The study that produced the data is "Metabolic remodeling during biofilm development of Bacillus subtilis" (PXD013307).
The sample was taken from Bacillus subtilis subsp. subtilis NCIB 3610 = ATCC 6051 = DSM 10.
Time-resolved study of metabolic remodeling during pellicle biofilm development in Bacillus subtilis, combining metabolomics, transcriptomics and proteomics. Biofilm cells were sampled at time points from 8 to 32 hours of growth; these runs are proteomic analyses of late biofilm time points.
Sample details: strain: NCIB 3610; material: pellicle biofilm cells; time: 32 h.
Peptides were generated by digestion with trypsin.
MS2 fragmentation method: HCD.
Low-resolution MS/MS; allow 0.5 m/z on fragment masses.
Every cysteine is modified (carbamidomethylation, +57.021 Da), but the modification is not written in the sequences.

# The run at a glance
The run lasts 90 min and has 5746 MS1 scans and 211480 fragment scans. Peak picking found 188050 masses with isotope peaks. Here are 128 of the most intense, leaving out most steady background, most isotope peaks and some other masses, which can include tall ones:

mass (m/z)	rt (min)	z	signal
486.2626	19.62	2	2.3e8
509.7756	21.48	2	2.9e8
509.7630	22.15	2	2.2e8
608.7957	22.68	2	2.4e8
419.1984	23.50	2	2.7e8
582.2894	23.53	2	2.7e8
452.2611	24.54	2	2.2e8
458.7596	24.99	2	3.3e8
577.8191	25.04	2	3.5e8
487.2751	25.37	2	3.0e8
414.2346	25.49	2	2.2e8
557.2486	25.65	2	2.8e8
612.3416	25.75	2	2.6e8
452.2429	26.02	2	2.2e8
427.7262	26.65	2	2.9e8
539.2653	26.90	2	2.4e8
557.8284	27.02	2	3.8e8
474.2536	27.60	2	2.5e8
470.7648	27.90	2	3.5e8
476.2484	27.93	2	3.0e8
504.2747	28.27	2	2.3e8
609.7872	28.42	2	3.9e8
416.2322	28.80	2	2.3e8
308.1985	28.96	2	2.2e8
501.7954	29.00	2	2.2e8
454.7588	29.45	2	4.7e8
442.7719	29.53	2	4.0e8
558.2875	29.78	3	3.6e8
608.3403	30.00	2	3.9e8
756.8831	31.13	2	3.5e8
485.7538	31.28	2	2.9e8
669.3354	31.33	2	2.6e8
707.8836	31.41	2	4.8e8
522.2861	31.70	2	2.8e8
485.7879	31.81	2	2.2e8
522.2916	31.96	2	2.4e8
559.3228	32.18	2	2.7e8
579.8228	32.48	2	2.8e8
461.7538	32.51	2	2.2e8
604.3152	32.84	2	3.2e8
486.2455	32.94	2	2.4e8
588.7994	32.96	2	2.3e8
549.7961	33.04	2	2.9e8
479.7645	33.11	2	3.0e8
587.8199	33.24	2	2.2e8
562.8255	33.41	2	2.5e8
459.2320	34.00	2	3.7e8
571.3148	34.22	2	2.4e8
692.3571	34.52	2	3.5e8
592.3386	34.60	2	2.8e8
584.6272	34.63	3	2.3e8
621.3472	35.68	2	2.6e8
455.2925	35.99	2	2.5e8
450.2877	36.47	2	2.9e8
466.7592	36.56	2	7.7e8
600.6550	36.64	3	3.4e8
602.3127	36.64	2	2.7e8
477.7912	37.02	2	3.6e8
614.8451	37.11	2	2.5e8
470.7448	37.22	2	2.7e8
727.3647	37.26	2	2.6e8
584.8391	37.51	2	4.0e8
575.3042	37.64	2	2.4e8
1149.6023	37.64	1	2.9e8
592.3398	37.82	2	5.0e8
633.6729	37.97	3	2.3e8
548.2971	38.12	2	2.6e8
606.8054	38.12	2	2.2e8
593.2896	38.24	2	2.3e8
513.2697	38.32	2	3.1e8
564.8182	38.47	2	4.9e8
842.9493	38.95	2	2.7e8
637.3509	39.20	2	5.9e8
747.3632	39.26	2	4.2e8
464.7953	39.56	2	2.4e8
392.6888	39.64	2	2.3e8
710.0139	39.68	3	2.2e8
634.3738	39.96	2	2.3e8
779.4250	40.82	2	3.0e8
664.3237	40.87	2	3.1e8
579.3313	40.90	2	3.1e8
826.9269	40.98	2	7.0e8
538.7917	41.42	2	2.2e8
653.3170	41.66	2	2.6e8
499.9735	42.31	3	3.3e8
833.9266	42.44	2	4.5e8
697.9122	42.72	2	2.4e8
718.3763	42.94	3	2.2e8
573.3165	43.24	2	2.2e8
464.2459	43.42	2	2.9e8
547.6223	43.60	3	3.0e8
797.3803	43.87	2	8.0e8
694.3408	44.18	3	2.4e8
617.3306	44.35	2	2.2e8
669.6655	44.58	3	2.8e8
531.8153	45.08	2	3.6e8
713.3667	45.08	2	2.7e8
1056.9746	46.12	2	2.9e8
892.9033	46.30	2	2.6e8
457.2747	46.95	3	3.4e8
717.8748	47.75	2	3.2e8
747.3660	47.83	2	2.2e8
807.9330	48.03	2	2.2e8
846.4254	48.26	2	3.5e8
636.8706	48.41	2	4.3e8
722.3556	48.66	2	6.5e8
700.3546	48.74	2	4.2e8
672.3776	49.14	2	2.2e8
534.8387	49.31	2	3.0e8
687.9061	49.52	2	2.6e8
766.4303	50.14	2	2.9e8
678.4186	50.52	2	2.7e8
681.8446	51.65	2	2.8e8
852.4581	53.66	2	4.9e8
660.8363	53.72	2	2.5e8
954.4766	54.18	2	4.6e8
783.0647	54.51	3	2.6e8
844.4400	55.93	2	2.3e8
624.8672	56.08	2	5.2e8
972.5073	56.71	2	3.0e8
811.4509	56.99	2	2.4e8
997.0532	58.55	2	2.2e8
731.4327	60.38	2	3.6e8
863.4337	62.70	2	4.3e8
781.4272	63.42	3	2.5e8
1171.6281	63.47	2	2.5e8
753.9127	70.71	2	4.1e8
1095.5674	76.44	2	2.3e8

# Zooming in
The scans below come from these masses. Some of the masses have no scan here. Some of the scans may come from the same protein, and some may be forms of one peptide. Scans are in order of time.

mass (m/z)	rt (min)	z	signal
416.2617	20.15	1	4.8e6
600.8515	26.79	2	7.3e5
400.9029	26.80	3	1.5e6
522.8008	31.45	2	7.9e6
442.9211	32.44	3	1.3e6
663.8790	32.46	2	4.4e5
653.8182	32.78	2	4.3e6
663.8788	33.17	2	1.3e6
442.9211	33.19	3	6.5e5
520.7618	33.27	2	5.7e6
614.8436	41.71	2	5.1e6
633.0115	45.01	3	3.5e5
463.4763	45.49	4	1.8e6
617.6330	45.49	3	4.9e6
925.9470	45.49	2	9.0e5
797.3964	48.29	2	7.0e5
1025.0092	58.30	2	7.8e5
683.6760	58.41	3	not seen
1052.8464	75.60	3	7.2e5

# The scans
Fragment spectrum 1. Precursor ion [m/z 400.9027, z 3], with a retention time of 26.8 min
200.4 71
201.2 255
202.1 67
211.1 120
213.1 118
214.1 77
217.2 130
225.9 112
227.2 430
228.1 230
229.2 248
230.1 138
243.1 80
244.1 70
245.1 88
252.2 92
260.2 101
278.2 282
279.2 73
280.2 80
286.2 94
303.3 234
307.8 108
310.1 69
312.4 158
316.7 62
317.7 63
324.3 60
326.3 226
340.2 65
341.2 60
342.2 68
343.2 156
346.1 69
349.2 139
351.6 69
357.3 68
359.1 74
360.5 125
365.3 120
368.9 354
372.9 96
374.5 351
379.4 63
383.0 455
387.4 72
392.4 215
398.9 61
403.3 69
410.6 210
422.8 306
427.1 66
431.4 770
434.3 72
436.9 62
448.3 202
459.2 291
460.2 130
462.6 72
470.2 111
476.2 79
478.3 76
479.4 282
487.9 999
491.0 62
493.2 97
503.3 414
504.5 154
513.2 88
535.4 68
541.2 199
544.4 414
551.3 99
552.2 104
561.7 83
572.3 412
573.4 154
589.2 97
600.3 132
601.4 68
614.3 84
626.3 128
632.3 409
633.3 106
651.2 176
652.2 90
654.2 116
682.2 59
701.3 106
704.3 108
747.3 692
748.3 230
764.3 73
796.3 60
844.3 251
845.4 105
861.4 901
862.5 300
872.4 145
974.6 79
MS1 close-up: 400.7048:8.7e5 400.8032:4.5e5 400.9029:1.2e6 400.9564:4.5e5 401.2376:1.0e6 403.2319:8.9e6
Labelled peaks: 303.3 is y2 | 503.3 is y4 | 252.2 is y4²⁺ | 632.3 is y5 | 316.7 is y5²⁺ | 747.3 is y6 | 374.5 is y6²⁺ | 861.4 is y7 | 431.4 is y7²⁺ | 487.9 is y8²⁺ | 544.4 is y9²⁺ | 227.2 is b2 | 340.2 is b3 | 551.3 is b5-H2O | 633.3 is y5+i | 748.3 is y6+i | 862.5 is y7+i
Peptide call: ILLNDETVKR
P(correct): 99%
Source protein: Cortical fragment-lytic enzyme (sleL, P37531)

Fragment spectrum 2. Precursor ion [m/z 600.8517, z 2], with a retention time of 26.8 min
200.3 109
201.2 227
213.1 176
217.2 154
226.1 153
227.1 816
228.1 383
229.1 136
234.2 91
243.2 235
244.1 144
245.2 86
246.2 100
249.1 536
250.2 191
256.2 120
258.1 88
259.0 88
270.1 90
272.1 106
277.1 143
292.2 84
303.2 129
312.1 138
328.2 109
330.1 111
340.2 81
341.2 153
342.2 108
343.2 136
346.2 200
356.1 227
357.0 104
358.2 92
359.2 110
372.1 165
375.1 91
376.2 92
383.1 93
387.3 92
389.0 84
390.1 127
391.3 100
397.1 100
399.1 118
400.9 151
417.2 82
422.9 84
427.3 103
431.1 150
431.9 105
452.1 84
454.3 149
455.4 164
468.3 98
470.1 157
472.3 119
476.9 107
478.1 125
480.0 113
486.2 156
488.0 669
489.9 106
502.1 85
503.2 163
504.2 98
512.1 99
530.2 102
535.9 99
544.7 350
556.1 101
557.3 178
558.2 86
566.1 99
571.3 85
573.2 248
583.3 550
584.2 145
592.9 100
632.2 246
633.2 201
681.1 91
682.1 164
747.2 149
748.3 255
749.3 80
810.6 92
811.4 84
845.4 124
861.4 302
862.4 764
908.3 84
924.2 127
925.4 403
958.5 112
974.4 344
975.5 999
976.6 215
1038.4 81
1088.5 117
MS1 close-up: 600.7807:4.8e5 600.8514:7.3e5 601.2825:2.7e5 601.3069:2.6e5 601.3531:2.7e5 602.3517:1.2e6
The same neutral mass as scan 1, at another charge and at about the same time. Shared peaks include that scan's b3, y2, y4, y5, y6, y7, y8²⁺ and y9²⁺.
Labelled peaks: 303.2 is y2 | 503.2 is y4 | 632.2 is y5 | 747.2 is y6 | 861.4 is y7 | 974.4 is y8 | 488.0 is y8²⁺ | 544.7 is y9²⁺ | 227.1 is b2 | 340.2 is b3 | 454.3 is b4 | 312.1 is a3
Peptide call: ILLNDETVKR
P(correct): 99%
Source protein: Cortical fragment-lytic enzyme (sleL, P37531)

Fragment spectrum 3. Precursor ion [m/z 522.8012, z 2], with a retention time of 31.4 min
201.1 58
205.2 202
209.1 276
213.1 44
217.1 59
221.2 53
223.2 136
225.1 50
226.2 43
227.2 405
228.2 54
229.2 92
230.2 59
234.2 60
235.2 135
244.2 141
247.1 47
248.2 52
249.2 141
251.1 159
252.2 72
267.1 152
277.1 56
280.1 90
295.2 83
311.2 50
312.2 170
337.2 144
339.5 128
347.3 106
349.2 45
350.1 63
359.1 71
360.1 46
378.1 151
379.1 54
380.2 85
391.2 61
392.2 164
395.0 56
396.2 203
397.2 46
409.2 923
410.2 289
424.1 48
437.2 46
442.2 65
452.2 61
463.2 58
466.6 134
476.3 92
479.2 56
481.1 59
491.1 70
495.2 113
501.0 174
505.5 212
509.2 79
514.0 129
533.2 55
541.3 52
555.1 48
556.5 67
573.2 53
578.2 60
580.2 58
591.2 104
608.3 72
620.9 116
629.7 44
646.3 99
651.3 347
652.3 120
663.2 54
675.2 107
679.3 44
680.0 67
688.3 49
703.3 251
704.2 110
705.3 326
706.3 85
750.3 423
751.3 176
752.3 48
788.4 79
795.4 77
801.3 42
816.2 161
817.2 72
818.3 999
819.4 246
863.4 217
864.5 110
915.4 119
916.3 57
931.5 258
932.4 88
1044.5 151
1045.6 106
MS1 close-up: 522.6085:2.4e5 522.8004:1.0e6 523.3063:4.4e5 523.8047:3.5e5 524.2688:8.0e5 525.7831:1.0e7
Relative to scan 1, this peptide measures about 156.10 Da lighter. Recurring here: scan 1's b2. Shifted by that mass: that scan's y4 to 347.3 (y3 here), y5 to 476.3 (y4 here), y6 to 591.2 (y5 here), y7 to 705.3 (y6 here).
Labelled peaks: 347.3 is y3 | 476.3 is y4 | 591.2 is y5 | 705.3 is y6 | 818.3 is y7 | 931.5 is y8 | 227.2 is b2 | 229.2 is y2-NH3 | 573.2 is y5-H2O | 688.3 is y6-NH3 | 209.1 is b2-H2O | 437.2 is b4-NH3 | 312.2 is a3 | 514.0 is precursor-H2O²⁺ | 706.3 is y6+i | 819.4 is y7+i | 932.4 is y8+i
Peptide call: ILLNDETVK
P(correct): 99%
Source protein: Cortical fragment-lytic enzyme (sleL, P37531)

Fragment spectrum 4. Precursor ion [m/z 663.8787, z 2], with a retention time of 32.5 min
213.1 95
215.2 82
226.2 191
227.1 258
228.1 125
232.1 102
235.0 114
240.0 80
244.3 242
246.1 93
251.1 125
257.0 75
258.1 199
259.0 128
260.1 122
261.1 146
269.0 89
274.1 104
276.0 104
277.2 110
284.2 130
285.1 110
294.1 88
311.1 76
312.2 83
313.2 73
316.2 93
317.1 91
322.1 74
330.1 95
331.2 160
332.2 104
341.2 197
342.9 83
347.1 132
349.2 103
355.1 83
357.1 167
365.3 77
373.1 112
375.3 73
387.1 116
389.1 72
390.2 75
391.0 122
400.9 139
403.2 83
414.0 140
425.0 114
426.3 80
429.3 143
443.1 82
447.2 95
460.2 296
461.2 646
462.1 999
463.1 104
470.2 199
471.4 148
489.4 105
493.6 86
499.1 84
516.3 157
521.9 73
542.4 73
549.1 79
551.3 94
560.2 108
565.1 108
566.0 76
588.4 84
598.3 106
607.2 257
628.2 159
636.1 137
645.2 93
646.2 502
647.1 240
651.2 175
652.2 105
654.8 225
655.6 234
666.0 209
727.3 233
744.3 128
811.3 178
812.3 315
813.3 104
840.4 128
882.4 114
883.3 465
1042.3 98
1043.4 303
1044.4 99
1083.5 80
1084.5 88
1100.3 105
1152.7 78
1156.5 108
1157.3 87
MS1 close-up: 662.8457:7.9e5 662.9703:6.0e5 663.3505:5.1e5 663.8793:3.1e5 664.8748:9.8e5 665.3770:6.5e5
Labelled peaks: 331.2 is y2 | 516.3 is y4 | 645.2 is y5 | 744.3 is y6 | 429.3 is y7²⁺ | 227.1 is b2 | 341.2 is b3 | 470.2 is b4 | 1152.7 is b10 | 727.3 is y6-NH3 | 840.4 is y7-NH3 | 1083.5 is y9-NH3 | 654.8 is precursor-H2O²⁺
Peptide call: LLNEIVENARR
P(correct): 99%
Source protein: Cortical fragment-lytic enzyme (sleL, P37531)

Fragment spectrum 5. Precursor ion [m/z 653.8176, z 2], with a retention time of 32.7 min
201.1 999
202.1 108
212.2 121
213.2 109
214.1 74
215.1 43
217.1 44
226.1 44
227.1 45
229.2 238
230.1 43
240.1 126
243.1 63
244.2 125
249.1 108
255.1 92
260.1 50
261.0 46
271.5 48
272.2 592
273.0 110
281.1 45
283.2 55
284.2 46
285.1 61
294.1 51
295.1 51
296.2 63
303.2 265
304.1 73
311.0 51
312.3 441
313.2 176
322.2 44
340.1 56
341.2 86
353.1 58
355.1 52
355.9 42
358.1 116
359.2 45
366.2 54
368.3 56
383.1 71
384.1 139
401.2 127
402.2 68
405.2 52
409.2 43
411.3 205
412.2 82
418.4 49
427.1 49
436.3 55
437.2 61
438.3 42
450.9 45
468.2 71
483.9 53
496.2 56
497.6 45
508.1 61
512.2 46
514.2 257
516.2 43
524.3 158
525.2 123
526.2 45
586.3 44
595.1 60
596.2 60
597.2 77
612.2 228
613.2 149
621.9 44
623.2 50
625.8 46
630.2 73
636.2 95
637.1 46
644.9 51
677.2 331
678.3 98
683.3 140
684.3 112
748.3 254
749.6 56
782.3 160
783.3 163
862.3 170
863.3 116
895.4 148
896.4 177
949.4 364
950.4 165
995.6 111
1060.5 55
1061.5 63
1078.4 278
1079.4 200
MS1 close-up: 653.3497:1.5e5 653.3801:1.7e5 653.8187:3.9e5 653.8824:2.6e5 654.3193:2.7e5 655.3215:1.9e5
Labelled peaks: 272.2 is y2 | 401.2 is y3 | 514.2 is y4 | 677.2 is y5 | 748.3 is y6 | 862.3 is y7 | 949.4 is y8 | 1078.4 is y9 | 229.2 is b2 | 358.1 is b3 | 630.2 is b6 | 255.1 is y2-NH3 | 383.1 is y3-H2O | 384.1 is y3-NH3 | 496.2 is y4-H2O | 1060.5 is y9-H2O | 1061.5 is y9-NH3 | 340.1 is b3-H2O | 427.1 is b4-H2O | 612.2 is b6-H2O | 201.1 is a2 | 678.3 is y5+i | 863.3 is y7+i | 950.4 is y8+i | 1079.4 is y9+i
Peptide call: DIESNAYLEPR
P(correct): 99%
Source protein: Cortical fragment-lytic enzyme (sleL, P37531)

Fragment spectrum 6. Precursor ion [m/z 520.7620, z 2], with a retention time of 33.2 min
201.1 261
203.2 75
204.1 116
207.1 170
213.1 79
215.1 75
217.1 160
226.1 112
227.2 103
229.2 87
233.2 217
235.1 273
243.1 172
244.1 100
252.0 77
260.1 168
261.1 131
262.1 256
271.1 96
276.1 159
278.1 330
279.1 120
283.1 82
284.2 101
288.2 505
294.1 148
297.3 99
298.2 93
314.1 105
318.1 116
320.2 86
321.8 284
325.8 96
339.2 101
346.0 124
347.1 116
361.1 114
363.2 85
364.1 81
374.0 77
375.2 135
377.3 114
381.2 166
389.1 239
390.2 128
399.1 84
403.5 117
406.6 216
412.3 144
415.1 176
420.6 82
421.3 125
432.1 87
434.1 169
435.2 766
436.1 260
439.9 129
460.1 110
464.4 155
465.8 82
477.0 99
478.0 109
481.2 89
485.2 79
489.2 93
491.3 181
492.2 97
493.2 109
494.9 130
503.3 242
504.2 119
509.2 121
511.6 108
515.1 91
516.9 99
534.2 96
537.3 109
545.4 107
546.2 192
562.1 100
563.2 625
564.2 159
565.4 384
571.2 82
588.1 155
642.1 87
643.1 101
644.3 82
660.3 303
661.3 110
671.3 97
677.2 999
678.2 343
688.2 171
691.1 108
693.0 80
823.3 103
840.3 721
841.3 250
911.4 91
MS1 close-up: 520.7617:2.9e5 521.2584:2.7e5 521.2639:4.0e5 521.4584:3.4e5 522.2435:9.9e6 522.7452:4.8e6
Labelled peaks: 288.2 is y2 | 435.2 is y3 | 563.2 is y4 | 677.2 is y5 | 840.3 is y6 | 911.4 is y7 | 201.1 is b2 | 478.0 is b4 | 346.0 is b3-H2O | 460.1 is b4-H2O | 588.1 is b5-H2O | 436.1 is y3+i | 564.2 is y4+i | 678.2 is y5+i | 841.3 is y6+i
Peptide call: EAYNQFLR
P(correct): 95%
Source protein: Cortical fragment-lytic enzyme (sleL, P37531)

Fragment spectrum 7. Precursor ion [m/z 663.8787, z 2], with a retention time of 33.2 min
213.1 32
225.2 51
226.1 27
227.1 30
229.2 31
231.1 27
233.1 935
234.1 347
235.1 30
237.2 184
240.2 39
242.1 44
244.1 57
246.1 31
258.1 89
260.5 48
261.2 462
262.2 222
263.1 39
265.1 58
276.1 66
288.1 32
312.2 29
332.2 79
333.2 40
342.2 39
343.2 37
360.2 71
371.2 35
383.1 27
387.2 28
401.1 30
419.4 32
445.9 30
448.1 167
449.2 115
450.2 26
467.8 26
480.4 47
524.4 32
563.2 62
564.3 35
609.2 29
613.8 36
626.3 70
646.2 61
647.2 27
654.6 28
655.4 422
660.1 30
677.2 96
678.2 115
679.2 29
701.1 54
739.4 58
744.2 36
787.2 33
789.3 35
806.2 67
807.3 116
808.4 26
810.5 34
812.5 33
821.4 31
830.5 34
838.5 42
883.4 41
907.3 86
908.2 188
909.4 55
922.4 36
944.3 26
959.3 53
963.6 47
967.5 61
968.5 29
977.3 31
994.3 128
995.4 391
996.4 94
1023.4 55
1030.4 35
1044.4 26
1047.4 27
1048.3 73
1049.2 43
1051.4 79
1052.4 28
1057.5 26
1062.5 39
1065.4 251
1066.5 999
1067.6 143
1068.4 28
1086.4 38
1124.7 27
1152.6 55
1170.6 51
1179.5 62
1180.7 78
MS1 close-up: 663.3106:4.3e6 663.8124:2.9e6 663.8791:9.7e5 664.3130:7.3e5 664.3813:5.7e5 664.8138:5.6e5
Labelled peaks: 246.1 is y2 | 360.2 is y3 | 830.5 is y7 | 1170.6 is y10 | 383.1 is b3 | 626.3 is b5 | 739.4 is b6 | 838.5 is b7 | 967.5 is b8 | 480.4 is b4-NH3 | 242.1 is a2 | 968.5 is b8+i
Peptide call: RLLNEIVENAR
P(correct): 90%
Source protein: Cortical fragment-lytic enzyme (sleL, P37531)

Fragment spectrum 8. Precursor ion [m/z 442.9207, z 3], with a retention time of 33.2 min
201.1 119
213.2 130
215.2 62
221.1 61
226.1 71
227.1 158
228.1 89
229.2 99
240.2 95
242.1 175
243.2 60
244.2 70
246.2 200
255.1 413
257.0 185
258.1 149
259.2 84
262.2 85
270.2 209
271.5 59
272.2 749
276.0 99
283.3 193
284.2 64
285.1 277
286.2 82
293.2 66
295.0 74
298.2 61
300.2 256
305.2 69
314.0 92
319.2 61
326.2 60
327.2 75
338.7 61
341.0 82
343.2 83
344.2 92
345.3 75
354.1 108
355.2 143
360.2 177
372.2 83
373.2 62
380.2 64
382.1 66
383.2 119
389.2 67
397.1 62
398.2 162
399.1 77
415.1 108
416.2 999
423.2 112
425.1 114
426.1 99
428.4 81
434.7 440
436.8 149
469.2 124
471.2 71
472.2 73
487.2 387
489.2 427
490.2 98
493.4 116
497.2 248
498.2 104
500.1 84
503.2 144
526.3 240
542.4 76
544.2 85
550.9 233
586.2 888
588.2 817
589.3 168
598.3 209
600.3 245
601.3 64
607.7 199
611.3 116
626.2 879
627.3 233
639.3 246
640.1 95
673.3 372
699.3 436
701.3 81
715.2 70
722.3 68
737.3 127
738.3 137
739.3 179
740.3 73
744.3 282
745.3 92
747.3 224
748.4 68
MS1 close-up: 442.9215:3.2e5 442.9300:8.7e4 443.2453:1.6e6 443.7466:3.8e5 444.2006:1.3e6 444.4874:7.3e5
Same neutral mass as scan 7, in a different charge state and at about the same time. Shared peaks include that scan's b3, b5, b6, y2 and y3.
Labelled peaks: 246.2 is y2 | 360.2 is y3 | 489.2 is y4 | 588.2 is y5 | 701.3 is y6 | 416.2 is y7²⁺ | 586.2 is y10²⁺ | 270.2 is b2 | 383.2 is b3 | 497.2 is b4 | 626.2 is b5 | 739.3 is b6 | 471.2 is y4-H2O | 472.2 is y4-NH3 | 242.1 is a2 | 355.2 is a3 | 490.2 is y4+i | 498.2 is b4+i | 589.3 is y5+i | 627.3 is b5+i | 740.3 is b6+i
Peptide call: RLLNEIVENAR
P(correct): 99%
Source protein: Cortical fragment-lytic enzyme (sleL, P37531)

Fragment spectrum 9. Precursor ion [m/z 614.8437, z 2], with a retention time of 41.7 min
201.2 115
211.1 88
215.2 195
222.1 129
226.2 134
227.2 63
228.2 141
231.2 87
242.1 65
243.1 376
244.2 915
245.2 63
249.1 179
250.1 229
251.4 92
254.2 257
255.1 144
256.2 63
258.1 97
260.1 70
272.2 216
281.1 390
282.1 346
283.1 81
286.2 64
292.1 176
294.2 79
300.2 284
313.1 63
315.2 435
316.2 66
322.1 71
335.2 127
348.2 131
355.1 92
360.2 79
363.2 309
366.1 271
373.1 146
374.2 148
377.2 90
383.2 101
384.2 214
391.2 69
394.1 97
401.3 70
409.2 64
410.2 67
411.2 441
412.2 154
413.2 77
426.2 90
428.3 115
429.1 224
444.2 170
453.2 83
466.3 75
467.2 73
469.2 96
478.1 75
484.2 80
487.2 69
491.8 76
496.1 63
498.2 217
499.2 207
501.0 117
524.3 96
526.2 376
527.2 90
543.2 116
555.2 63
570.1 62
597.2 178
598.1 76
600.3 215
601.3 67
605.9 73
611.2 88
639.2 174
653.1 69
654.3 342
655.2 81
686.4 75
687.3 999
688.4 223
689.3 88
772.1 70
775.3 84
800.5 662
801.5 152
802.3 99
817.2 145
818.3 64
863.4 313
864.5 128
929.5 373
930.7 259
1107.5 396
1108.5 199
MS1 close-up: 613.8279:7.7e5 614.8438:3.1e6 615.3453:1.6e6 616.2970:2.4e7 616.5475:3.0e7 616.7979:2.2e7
Labelled peaks: 244.2 is y2 | 315.2 is y3 | 428.3 is y4 | 600.3 is y6 | 687.3 is y7 | 800.5 is y8 | 929.5 is y9 | 300.2 is b3 | 429.1 is b4 | 226.2 is y2-H2O | 410.2 is y4-H2O | 411.2 is b4-H2O | 524.3 is b5-H2O | 611.2 is b6-H2O | 272.2 is a3 | 605.9 is precursor-H2O²⁺ | 412.2 is b4-H2O+i | 688.4 is y7+i | 801.5 is y8+i | 930.7 is y9+i
Peptide call: EGLEISTALAPK
P(correct): 99%
Source protein: Cortical fragment-lytic enzyme (sleL, P37531)

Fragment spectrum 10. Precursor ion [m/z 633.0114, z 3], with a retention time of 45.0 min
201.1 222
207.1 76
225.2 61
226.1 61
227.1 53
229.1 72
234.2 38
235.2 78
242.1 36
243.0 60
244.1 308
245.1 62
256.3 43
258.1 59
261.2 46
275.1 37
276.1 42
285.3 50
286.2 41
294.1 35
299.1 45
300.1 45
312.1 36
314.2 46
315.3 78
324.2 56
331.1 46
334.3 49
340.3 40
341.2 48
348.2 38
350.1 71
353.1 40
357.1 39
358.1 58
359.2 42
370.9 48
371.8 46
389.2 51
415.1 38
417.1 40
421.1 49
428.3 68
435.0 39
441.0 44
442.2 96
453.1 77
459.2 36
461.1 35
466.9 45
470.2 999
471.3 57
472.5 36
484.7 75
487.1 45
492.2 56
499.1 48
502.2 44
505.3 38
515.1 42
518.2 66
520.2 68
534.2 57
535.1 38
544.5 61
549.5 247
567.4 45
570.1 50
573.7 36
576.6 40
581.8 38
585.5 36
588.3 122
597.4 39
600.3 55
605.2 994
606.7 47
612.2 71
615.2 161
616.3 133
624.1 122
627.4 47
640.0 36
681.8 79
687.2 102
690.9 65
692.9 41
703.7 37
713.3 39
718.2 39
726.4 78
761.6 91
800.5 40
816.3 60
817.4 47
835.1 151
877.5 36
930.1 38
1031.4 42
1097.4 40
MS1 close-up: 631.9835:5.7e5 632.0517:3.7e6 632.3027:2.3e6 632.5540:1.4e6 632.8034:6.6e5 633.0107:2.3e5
Relative to scan 9, the neutral mass is about 668.34 Da heavier. Recurring here: scan 9's y2, y3, y6, y7 and y8. Moved by the same mass: scan 9's b4 to 1097.4 (b9 here).
Labelled peaks: 244.1 is y2 | 315.3 is y3 | 600.3 is y6 | 687.2 is y7 | 800.5 is y8 | 615.2 is y12²⁺ | 761.6 is y14²⁺ | 835.1 is y15²⁺ | 229.1 is b2 | 1097.4 is b9 | 549.5 is b9²⁺ | 201.1 is a2
Peptide call: DLFHREGLEISTALAPK
P(correct): 99%
Source protein: Cortical fragment-lytic enzyme (sleL, P37531)

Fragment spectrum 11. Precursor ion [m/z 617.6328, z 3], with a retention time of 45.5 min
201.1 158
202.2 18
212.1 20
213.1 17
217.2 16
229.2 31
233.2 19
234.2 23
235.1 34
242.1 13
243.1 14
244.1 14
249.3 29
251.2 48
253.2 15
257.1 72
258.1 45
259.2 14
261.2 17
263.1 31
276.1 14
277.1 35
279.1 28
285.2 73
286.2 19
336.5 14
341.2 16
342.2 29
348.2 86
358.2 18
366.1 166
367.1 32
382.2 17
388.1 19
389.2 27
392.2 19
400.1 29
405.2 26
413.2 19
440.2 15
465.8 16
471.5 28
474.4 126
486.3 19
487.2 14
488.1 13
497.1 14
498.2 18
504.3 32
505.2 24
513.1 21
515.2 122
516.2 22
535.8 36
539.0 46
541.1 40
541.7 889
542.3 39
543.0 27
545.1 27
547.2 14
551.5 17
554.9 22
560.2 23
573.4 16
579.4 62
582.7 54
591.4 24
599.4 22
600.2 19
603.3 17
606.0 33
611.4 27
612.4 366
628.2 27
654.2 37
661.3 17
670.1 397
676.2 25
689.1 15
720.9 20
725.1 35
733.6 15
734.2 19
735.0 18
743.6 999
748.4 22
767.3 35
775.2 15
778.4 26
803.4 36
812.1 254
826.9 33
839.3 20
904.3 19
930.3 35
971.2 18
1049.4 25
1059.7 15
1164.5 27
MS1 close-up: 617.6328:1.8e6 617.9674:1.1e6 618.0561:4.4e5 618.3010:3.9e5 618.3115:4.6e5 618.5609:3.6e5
Labelled peaks: 515.2 is y4 | 474.4 is y7²⁺ | 539.0 is y8²⁺ | 612.4 is y9²⁺ | 670.1 is y10²⁺ | 743.6 is y11²⁺ | 812.1 is y12²⁺ | 541.7 is y12³⁺ | 229.2 is b2 | 366.1 is b3 | 513.1 is b4 | 628.2 is b5 | 348.2 is b3-H2O | 201.1 is a2 | 367.1 is b3+i | 516.2 is y4+i
Peptide call: DIHFDFEYLRPQDR
P(correct): 99%
Source protein: Cortical fragment-lytic enzyme (sleL, P37531)

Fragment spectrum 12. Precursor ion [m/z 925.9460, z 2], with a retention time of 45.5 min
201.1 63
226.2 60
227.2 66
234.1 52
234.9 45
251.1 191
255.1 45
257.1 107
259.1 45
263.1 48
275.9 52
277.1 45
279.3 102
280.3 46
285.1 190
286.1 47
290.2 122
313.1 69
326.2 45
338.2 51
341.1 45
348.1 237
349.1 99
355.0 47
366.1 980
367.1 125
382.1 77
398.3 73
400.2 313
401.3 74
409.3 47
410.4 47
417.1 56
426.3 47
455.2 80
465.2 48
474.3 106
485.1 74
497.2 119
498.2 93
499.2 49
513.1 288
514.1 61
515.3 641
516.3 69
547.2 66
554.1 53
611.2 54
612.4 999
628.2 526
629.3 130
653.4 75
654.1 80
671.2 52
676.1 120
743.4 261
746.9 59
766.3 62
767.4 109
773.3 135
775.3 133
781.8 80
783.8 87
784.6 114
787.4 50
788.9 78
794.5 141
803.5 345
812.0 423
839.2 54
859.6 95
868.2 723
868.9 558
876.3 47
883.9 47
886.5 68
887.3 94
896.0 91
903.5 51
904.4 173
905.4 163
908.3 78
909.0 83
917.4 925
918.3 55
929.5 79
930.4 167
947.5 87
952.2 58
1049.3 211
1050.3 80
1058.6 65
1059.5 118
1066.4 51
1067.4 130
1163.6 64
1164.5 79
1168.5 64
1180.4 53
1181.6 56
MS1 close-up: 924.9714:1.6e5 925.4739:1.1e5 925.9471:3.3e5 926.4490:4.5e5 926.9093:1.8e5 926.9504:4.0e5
The same neutral mass as scan 11, at another charge and at about the same time. Recurring here: scan 11's b3, b4, b5, y4, y7²⁺, y9²⁺, y11²⁺ and y12²⁺.
Labelled peaks: 290.2 is y2 | 515.3 is y4 | 947.5 is y7 | 474.3 is y7²⁺ | 612.4 is y9²⁺ | 743.4 is y11²⁺ | 812.0 is y12²⁺ | 868.2 is y13²⁺ | 366.1 is b3 | 513.1 is b4 | 628.2 is b5 | 775.3 is b6 | 904.4 is b7 | 1067.4 is b8 | 1180.4 is b9 | 400.2 is y3-H2O | 497.2 is y4-H2O | 653.4 is y5-H2O | 766.3 is y6-H2O | 767.4 is y6-NH3 | 929.5 is y7-H2O | 1058.6 is y8-H2O | 859.6 is y13-H2O²⁺ | 348.1 is b3-H2O | 1049.3 is b8-H2O | 201.1 is a2 | 338.2 is a3 | 485.1 is a4 | 876.3 is a7 | 917.4 is precursor-H2O²⁺ | 367.1 is b3+i | 401.3 is y3-H2O+i | 514.1 is b4+i | 516.3 is y4+i | 629.3 is b5+i | 1050.3 is b8-H2O+i
Peptide call: DIHFDFEYLRPQDR
P(correct): 99%
Source protein: Cortical fragment-lytic enzyme (sleL, P37531)

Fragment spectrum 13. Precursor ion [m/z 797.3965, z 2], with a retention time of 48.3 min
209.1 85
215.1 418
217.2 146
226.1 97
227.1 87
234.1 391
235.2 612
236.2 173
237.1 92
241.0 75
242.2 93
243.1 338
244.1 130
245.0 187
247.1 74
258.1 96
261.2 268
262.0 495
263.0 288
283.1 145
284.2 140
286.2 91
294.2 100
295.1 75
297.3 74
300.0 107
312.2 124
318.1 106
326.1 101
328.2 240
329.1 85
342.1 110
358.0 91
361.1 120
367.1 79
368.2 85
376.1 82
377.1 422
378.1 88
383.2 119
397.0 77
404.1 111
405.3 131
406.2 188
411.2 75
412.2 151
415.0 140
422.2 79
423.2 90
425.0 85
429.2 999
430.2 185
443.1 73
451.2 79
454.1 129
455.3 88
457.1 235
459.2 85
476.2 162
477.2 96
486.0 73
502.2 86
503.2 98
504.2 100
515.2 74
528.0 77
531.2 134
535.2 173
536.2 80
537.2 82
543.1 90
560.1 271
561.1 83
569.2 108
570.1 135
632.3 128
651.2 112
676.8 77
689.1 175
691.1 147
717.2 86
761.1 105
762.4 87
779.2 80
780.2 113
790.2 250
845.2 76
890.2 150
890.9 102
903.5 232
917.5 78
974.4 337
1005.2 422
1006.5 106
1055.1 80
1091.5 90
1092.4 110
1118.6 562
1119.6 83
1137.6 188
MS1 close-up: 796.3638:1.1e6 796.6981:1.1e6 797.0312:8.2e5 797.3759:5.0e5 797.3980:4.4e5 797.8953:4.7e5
Labelled peaks: 261.2 is y2 | 429.2 is y4 | 560.1 is y5 | 790.2 is y7 | 903.5 is y8 | 974.4 is y9 | 1137.6 is y10 | 215.1 is b2 | 328.2 is b3 | 457.1 is b4 | 243.1 is y2-H2O | 411.2 is y4-H2O | 412.2 is y4-NH3 | 430.2 is y4+i | 561.1 is y5+i
Peptide call: DVIEYALTEMPANK
P(correct): 99%
Source protein: Cortical fragment-lytic enzyme (sleL, P37531)

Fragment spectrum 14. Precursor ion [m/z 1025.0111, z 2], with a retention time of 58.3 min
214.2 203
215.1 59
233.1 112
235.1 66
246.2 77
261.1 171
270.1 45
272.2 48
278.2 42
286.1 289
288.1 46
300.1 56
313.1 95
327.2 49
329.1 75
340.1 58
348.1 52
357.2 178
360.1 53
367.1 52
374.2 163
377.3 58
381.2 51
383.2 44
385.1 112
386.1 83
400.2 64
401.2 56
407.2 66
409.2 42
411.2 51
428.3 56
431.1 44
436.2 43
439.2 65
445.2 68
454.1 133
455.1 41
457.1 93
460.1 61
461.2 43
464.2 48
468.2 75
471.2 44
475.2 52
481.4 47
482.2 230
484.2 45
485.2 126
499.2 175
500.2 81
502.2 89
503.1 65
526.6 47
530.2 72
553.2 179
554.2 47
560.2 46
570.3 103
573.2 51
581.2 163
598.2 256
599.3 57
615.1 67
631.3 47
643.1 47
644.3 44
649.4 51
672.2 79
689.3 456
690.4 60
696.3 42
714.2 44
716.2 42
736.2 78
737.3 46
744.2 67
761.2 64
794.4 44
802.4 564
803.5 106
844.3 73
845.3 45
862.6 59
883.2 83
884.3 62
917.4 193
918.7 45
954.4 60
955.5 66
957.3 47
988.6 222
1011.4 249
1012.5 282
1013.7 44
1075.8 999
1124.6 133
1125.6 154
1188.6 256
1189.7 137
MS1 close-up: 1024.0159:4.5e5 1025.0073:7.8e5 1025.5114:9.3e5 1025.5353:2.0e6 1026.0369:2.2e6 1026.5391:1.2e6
Labelled peaks: 374.2 is y3 | 502.2 is y4 | 649.4 is y5 | 736.2 is y6 | 883.2 is y7 | 954.4 is y8 | 1011.4 is y9 | 1124.6 is y10 | 288.1 is b3 | 385.1 is b4 | 286.1 is y2-NH3 | 485.2 is y4-NH3 | 631.3 is y5-H2O | 270.1 is b3-H2O | 367.1 is b4-H2O | 530.2 is b5-H2O | 357.2 is a4 or y3-NH3 | 737.3 is y6+i
Peptide call: EASPYLTYLGAFSFQAQR
P(correct): 90%
Source protein: Cortical fragment-lytic enzyme (sleL, P37531)

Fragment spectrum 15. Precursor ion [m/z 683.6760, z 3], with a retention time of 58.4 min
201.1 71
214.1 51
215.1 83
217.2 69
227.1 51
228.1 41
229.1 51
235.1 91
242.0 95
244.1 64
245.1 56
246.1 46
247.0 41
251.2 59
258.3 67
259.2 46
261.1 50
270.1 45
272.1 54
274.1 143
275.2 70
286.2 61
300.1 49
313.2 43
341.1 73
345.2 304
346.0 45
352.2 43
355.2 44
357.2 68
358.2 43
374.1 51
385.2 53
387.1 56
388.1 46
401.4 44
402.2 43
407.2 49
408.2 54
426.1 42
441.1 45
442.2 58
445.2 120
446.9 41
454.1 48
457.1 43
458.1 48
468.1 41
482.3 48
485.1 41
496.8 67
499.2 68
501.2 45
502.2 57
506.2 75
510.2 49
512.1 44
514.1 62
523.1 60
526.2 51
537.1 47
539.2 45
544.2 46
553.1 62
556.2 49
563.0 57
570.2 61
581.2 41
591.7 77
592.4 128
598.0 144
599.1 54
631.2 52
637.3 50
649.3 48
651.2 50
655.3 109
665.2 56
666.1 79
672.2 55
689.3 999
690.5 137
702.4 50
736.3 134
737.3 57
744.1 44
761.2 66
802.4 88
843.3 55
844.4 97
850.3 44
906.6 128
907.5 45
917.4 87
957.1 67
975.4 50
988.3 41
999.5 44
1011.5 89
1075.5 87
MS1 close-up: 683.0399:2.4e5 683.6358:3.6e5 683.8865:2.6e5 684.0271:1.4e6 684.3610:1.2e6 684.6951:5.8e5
Same neutral mass as scan 14, in a different charge state and at about the same time. Shared peaks include scan 14's b4, y6 and y9.
Labelled peaks: 736.3 is y6 | 1011.5 is y9 | 201.1 is b2 | 385.2 is b4 | 737.3 is y6+i
Peptide call: EASPYLTYLGAFSFQAQR
P(correct): 90%
Source protein: Cortical fragment-lytic enzyme (sleL, P37531)

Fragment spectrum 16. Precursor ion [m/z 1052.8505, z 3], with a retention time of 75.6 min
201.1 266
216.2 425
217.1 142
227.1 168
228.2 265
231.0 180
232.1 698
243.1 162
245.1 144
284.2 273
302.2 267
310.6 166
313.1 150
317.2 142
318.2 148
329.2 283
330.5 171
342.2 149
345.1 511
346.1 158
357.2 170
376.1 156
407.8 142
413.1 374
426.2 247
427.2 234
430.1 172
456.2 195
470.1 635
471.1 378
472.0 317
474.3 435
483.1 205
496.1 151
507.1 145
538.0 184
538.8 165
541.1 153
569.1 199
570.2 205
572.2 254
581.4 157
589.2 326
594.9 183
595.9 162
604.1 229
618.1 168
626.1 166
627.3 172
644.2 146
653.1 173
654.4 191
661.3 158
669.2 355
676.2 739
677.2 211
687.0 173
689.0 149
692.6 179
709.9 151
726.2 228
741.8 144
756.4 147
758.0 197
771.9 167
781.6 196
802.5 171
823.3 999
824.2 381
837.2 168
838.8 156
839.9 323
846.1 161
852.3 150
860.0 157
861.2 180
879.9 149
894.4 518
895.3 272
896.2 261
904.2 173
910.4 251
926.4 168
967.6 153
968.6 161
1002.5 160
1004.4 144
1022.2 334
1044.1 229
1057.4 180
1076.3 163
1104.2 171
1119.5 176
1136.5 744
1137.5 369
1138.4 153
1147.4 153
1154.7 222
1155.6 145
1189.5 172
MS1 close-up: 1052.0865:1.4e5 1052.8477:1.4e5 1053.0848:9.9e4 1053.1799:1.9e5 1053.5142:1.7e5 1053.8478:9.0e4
Labelled peaks: 232.1 is y2 | 345.1 is y3 | 474.3 is y4 | 589.2 is y5 | 676.2 is y6 | 823.3 is y7 | 894.4 is y8 | 1022.2 is y9 | 1136.5 is y10 | 910.4 is y16²⁺ | 201.1 is b2 | 302.2 is b3 | 456.2 is y4-H2O | 413.1 is b4-H2O | 1189.5 is b11-NH3 | 677.2 is y6+i | 824.2 is y7+i | 895.3 is y8+i | 1137.5 is y10+i
Peptide call: SITESQNTTLMMIITNLENQAFSDELGR
P(correct): 90%
Source protein: Cortical fragment-lytic enzyme (sleL, P37531)

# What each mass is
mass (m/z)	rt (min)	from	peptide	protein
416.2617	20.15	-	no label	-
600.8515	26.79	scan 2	ILLNDETVKR	sleL
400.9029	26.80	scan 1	ILLNDETVKR	sleL
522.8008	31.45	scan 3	ILLNDETVK	sleL
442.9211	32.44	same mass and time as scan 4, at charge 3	LLNEIVENARR	sleL
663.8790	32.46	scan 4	LLNEIVENARR	sleL
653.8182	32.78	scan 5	DIESNAYLEPR	sleL
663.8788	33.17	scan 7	RLLNEIVENAR	sleL
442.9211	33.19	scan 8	RLLNEIVENAR	sleL
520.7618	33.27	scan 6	EAYNQFLR	sleL
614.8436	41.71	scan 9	EGLEISTALAPK	sleL
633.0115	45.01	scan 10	DLFHREGLEISTALAPK	sleL
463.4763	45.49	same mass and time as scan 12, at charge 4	DIHFDFEYLRPQDR	sleL
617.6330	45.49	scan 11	DIHFDFEYLRPQDR	sleL
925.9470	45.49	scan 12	DIHFDFEYLRPQDR	sleL
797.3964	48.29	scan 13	DVIEYALTEMPANK	sleL
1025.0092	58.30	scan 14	EASPYLTYLGAFSFQAQR	sleL
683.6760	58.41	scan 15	EASPYLTYLGAFSFQAQR	sleL
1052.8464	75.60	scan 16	SITESQNTTLMMIITNLENQAFSDELGR	sleL

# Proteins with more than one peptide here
- Scans 1, 2, 3, 4, 5, 6, 7, 8, 9, 10, 11, 12, 13, 14, 15 and 16: 12 peptides of Cortical fragment-lytic enzyme (sleL, P37531). These scans cover residues 102-112, 126-143, 157-206, 211-232, 236-252 and 302-315 of its 431 residues.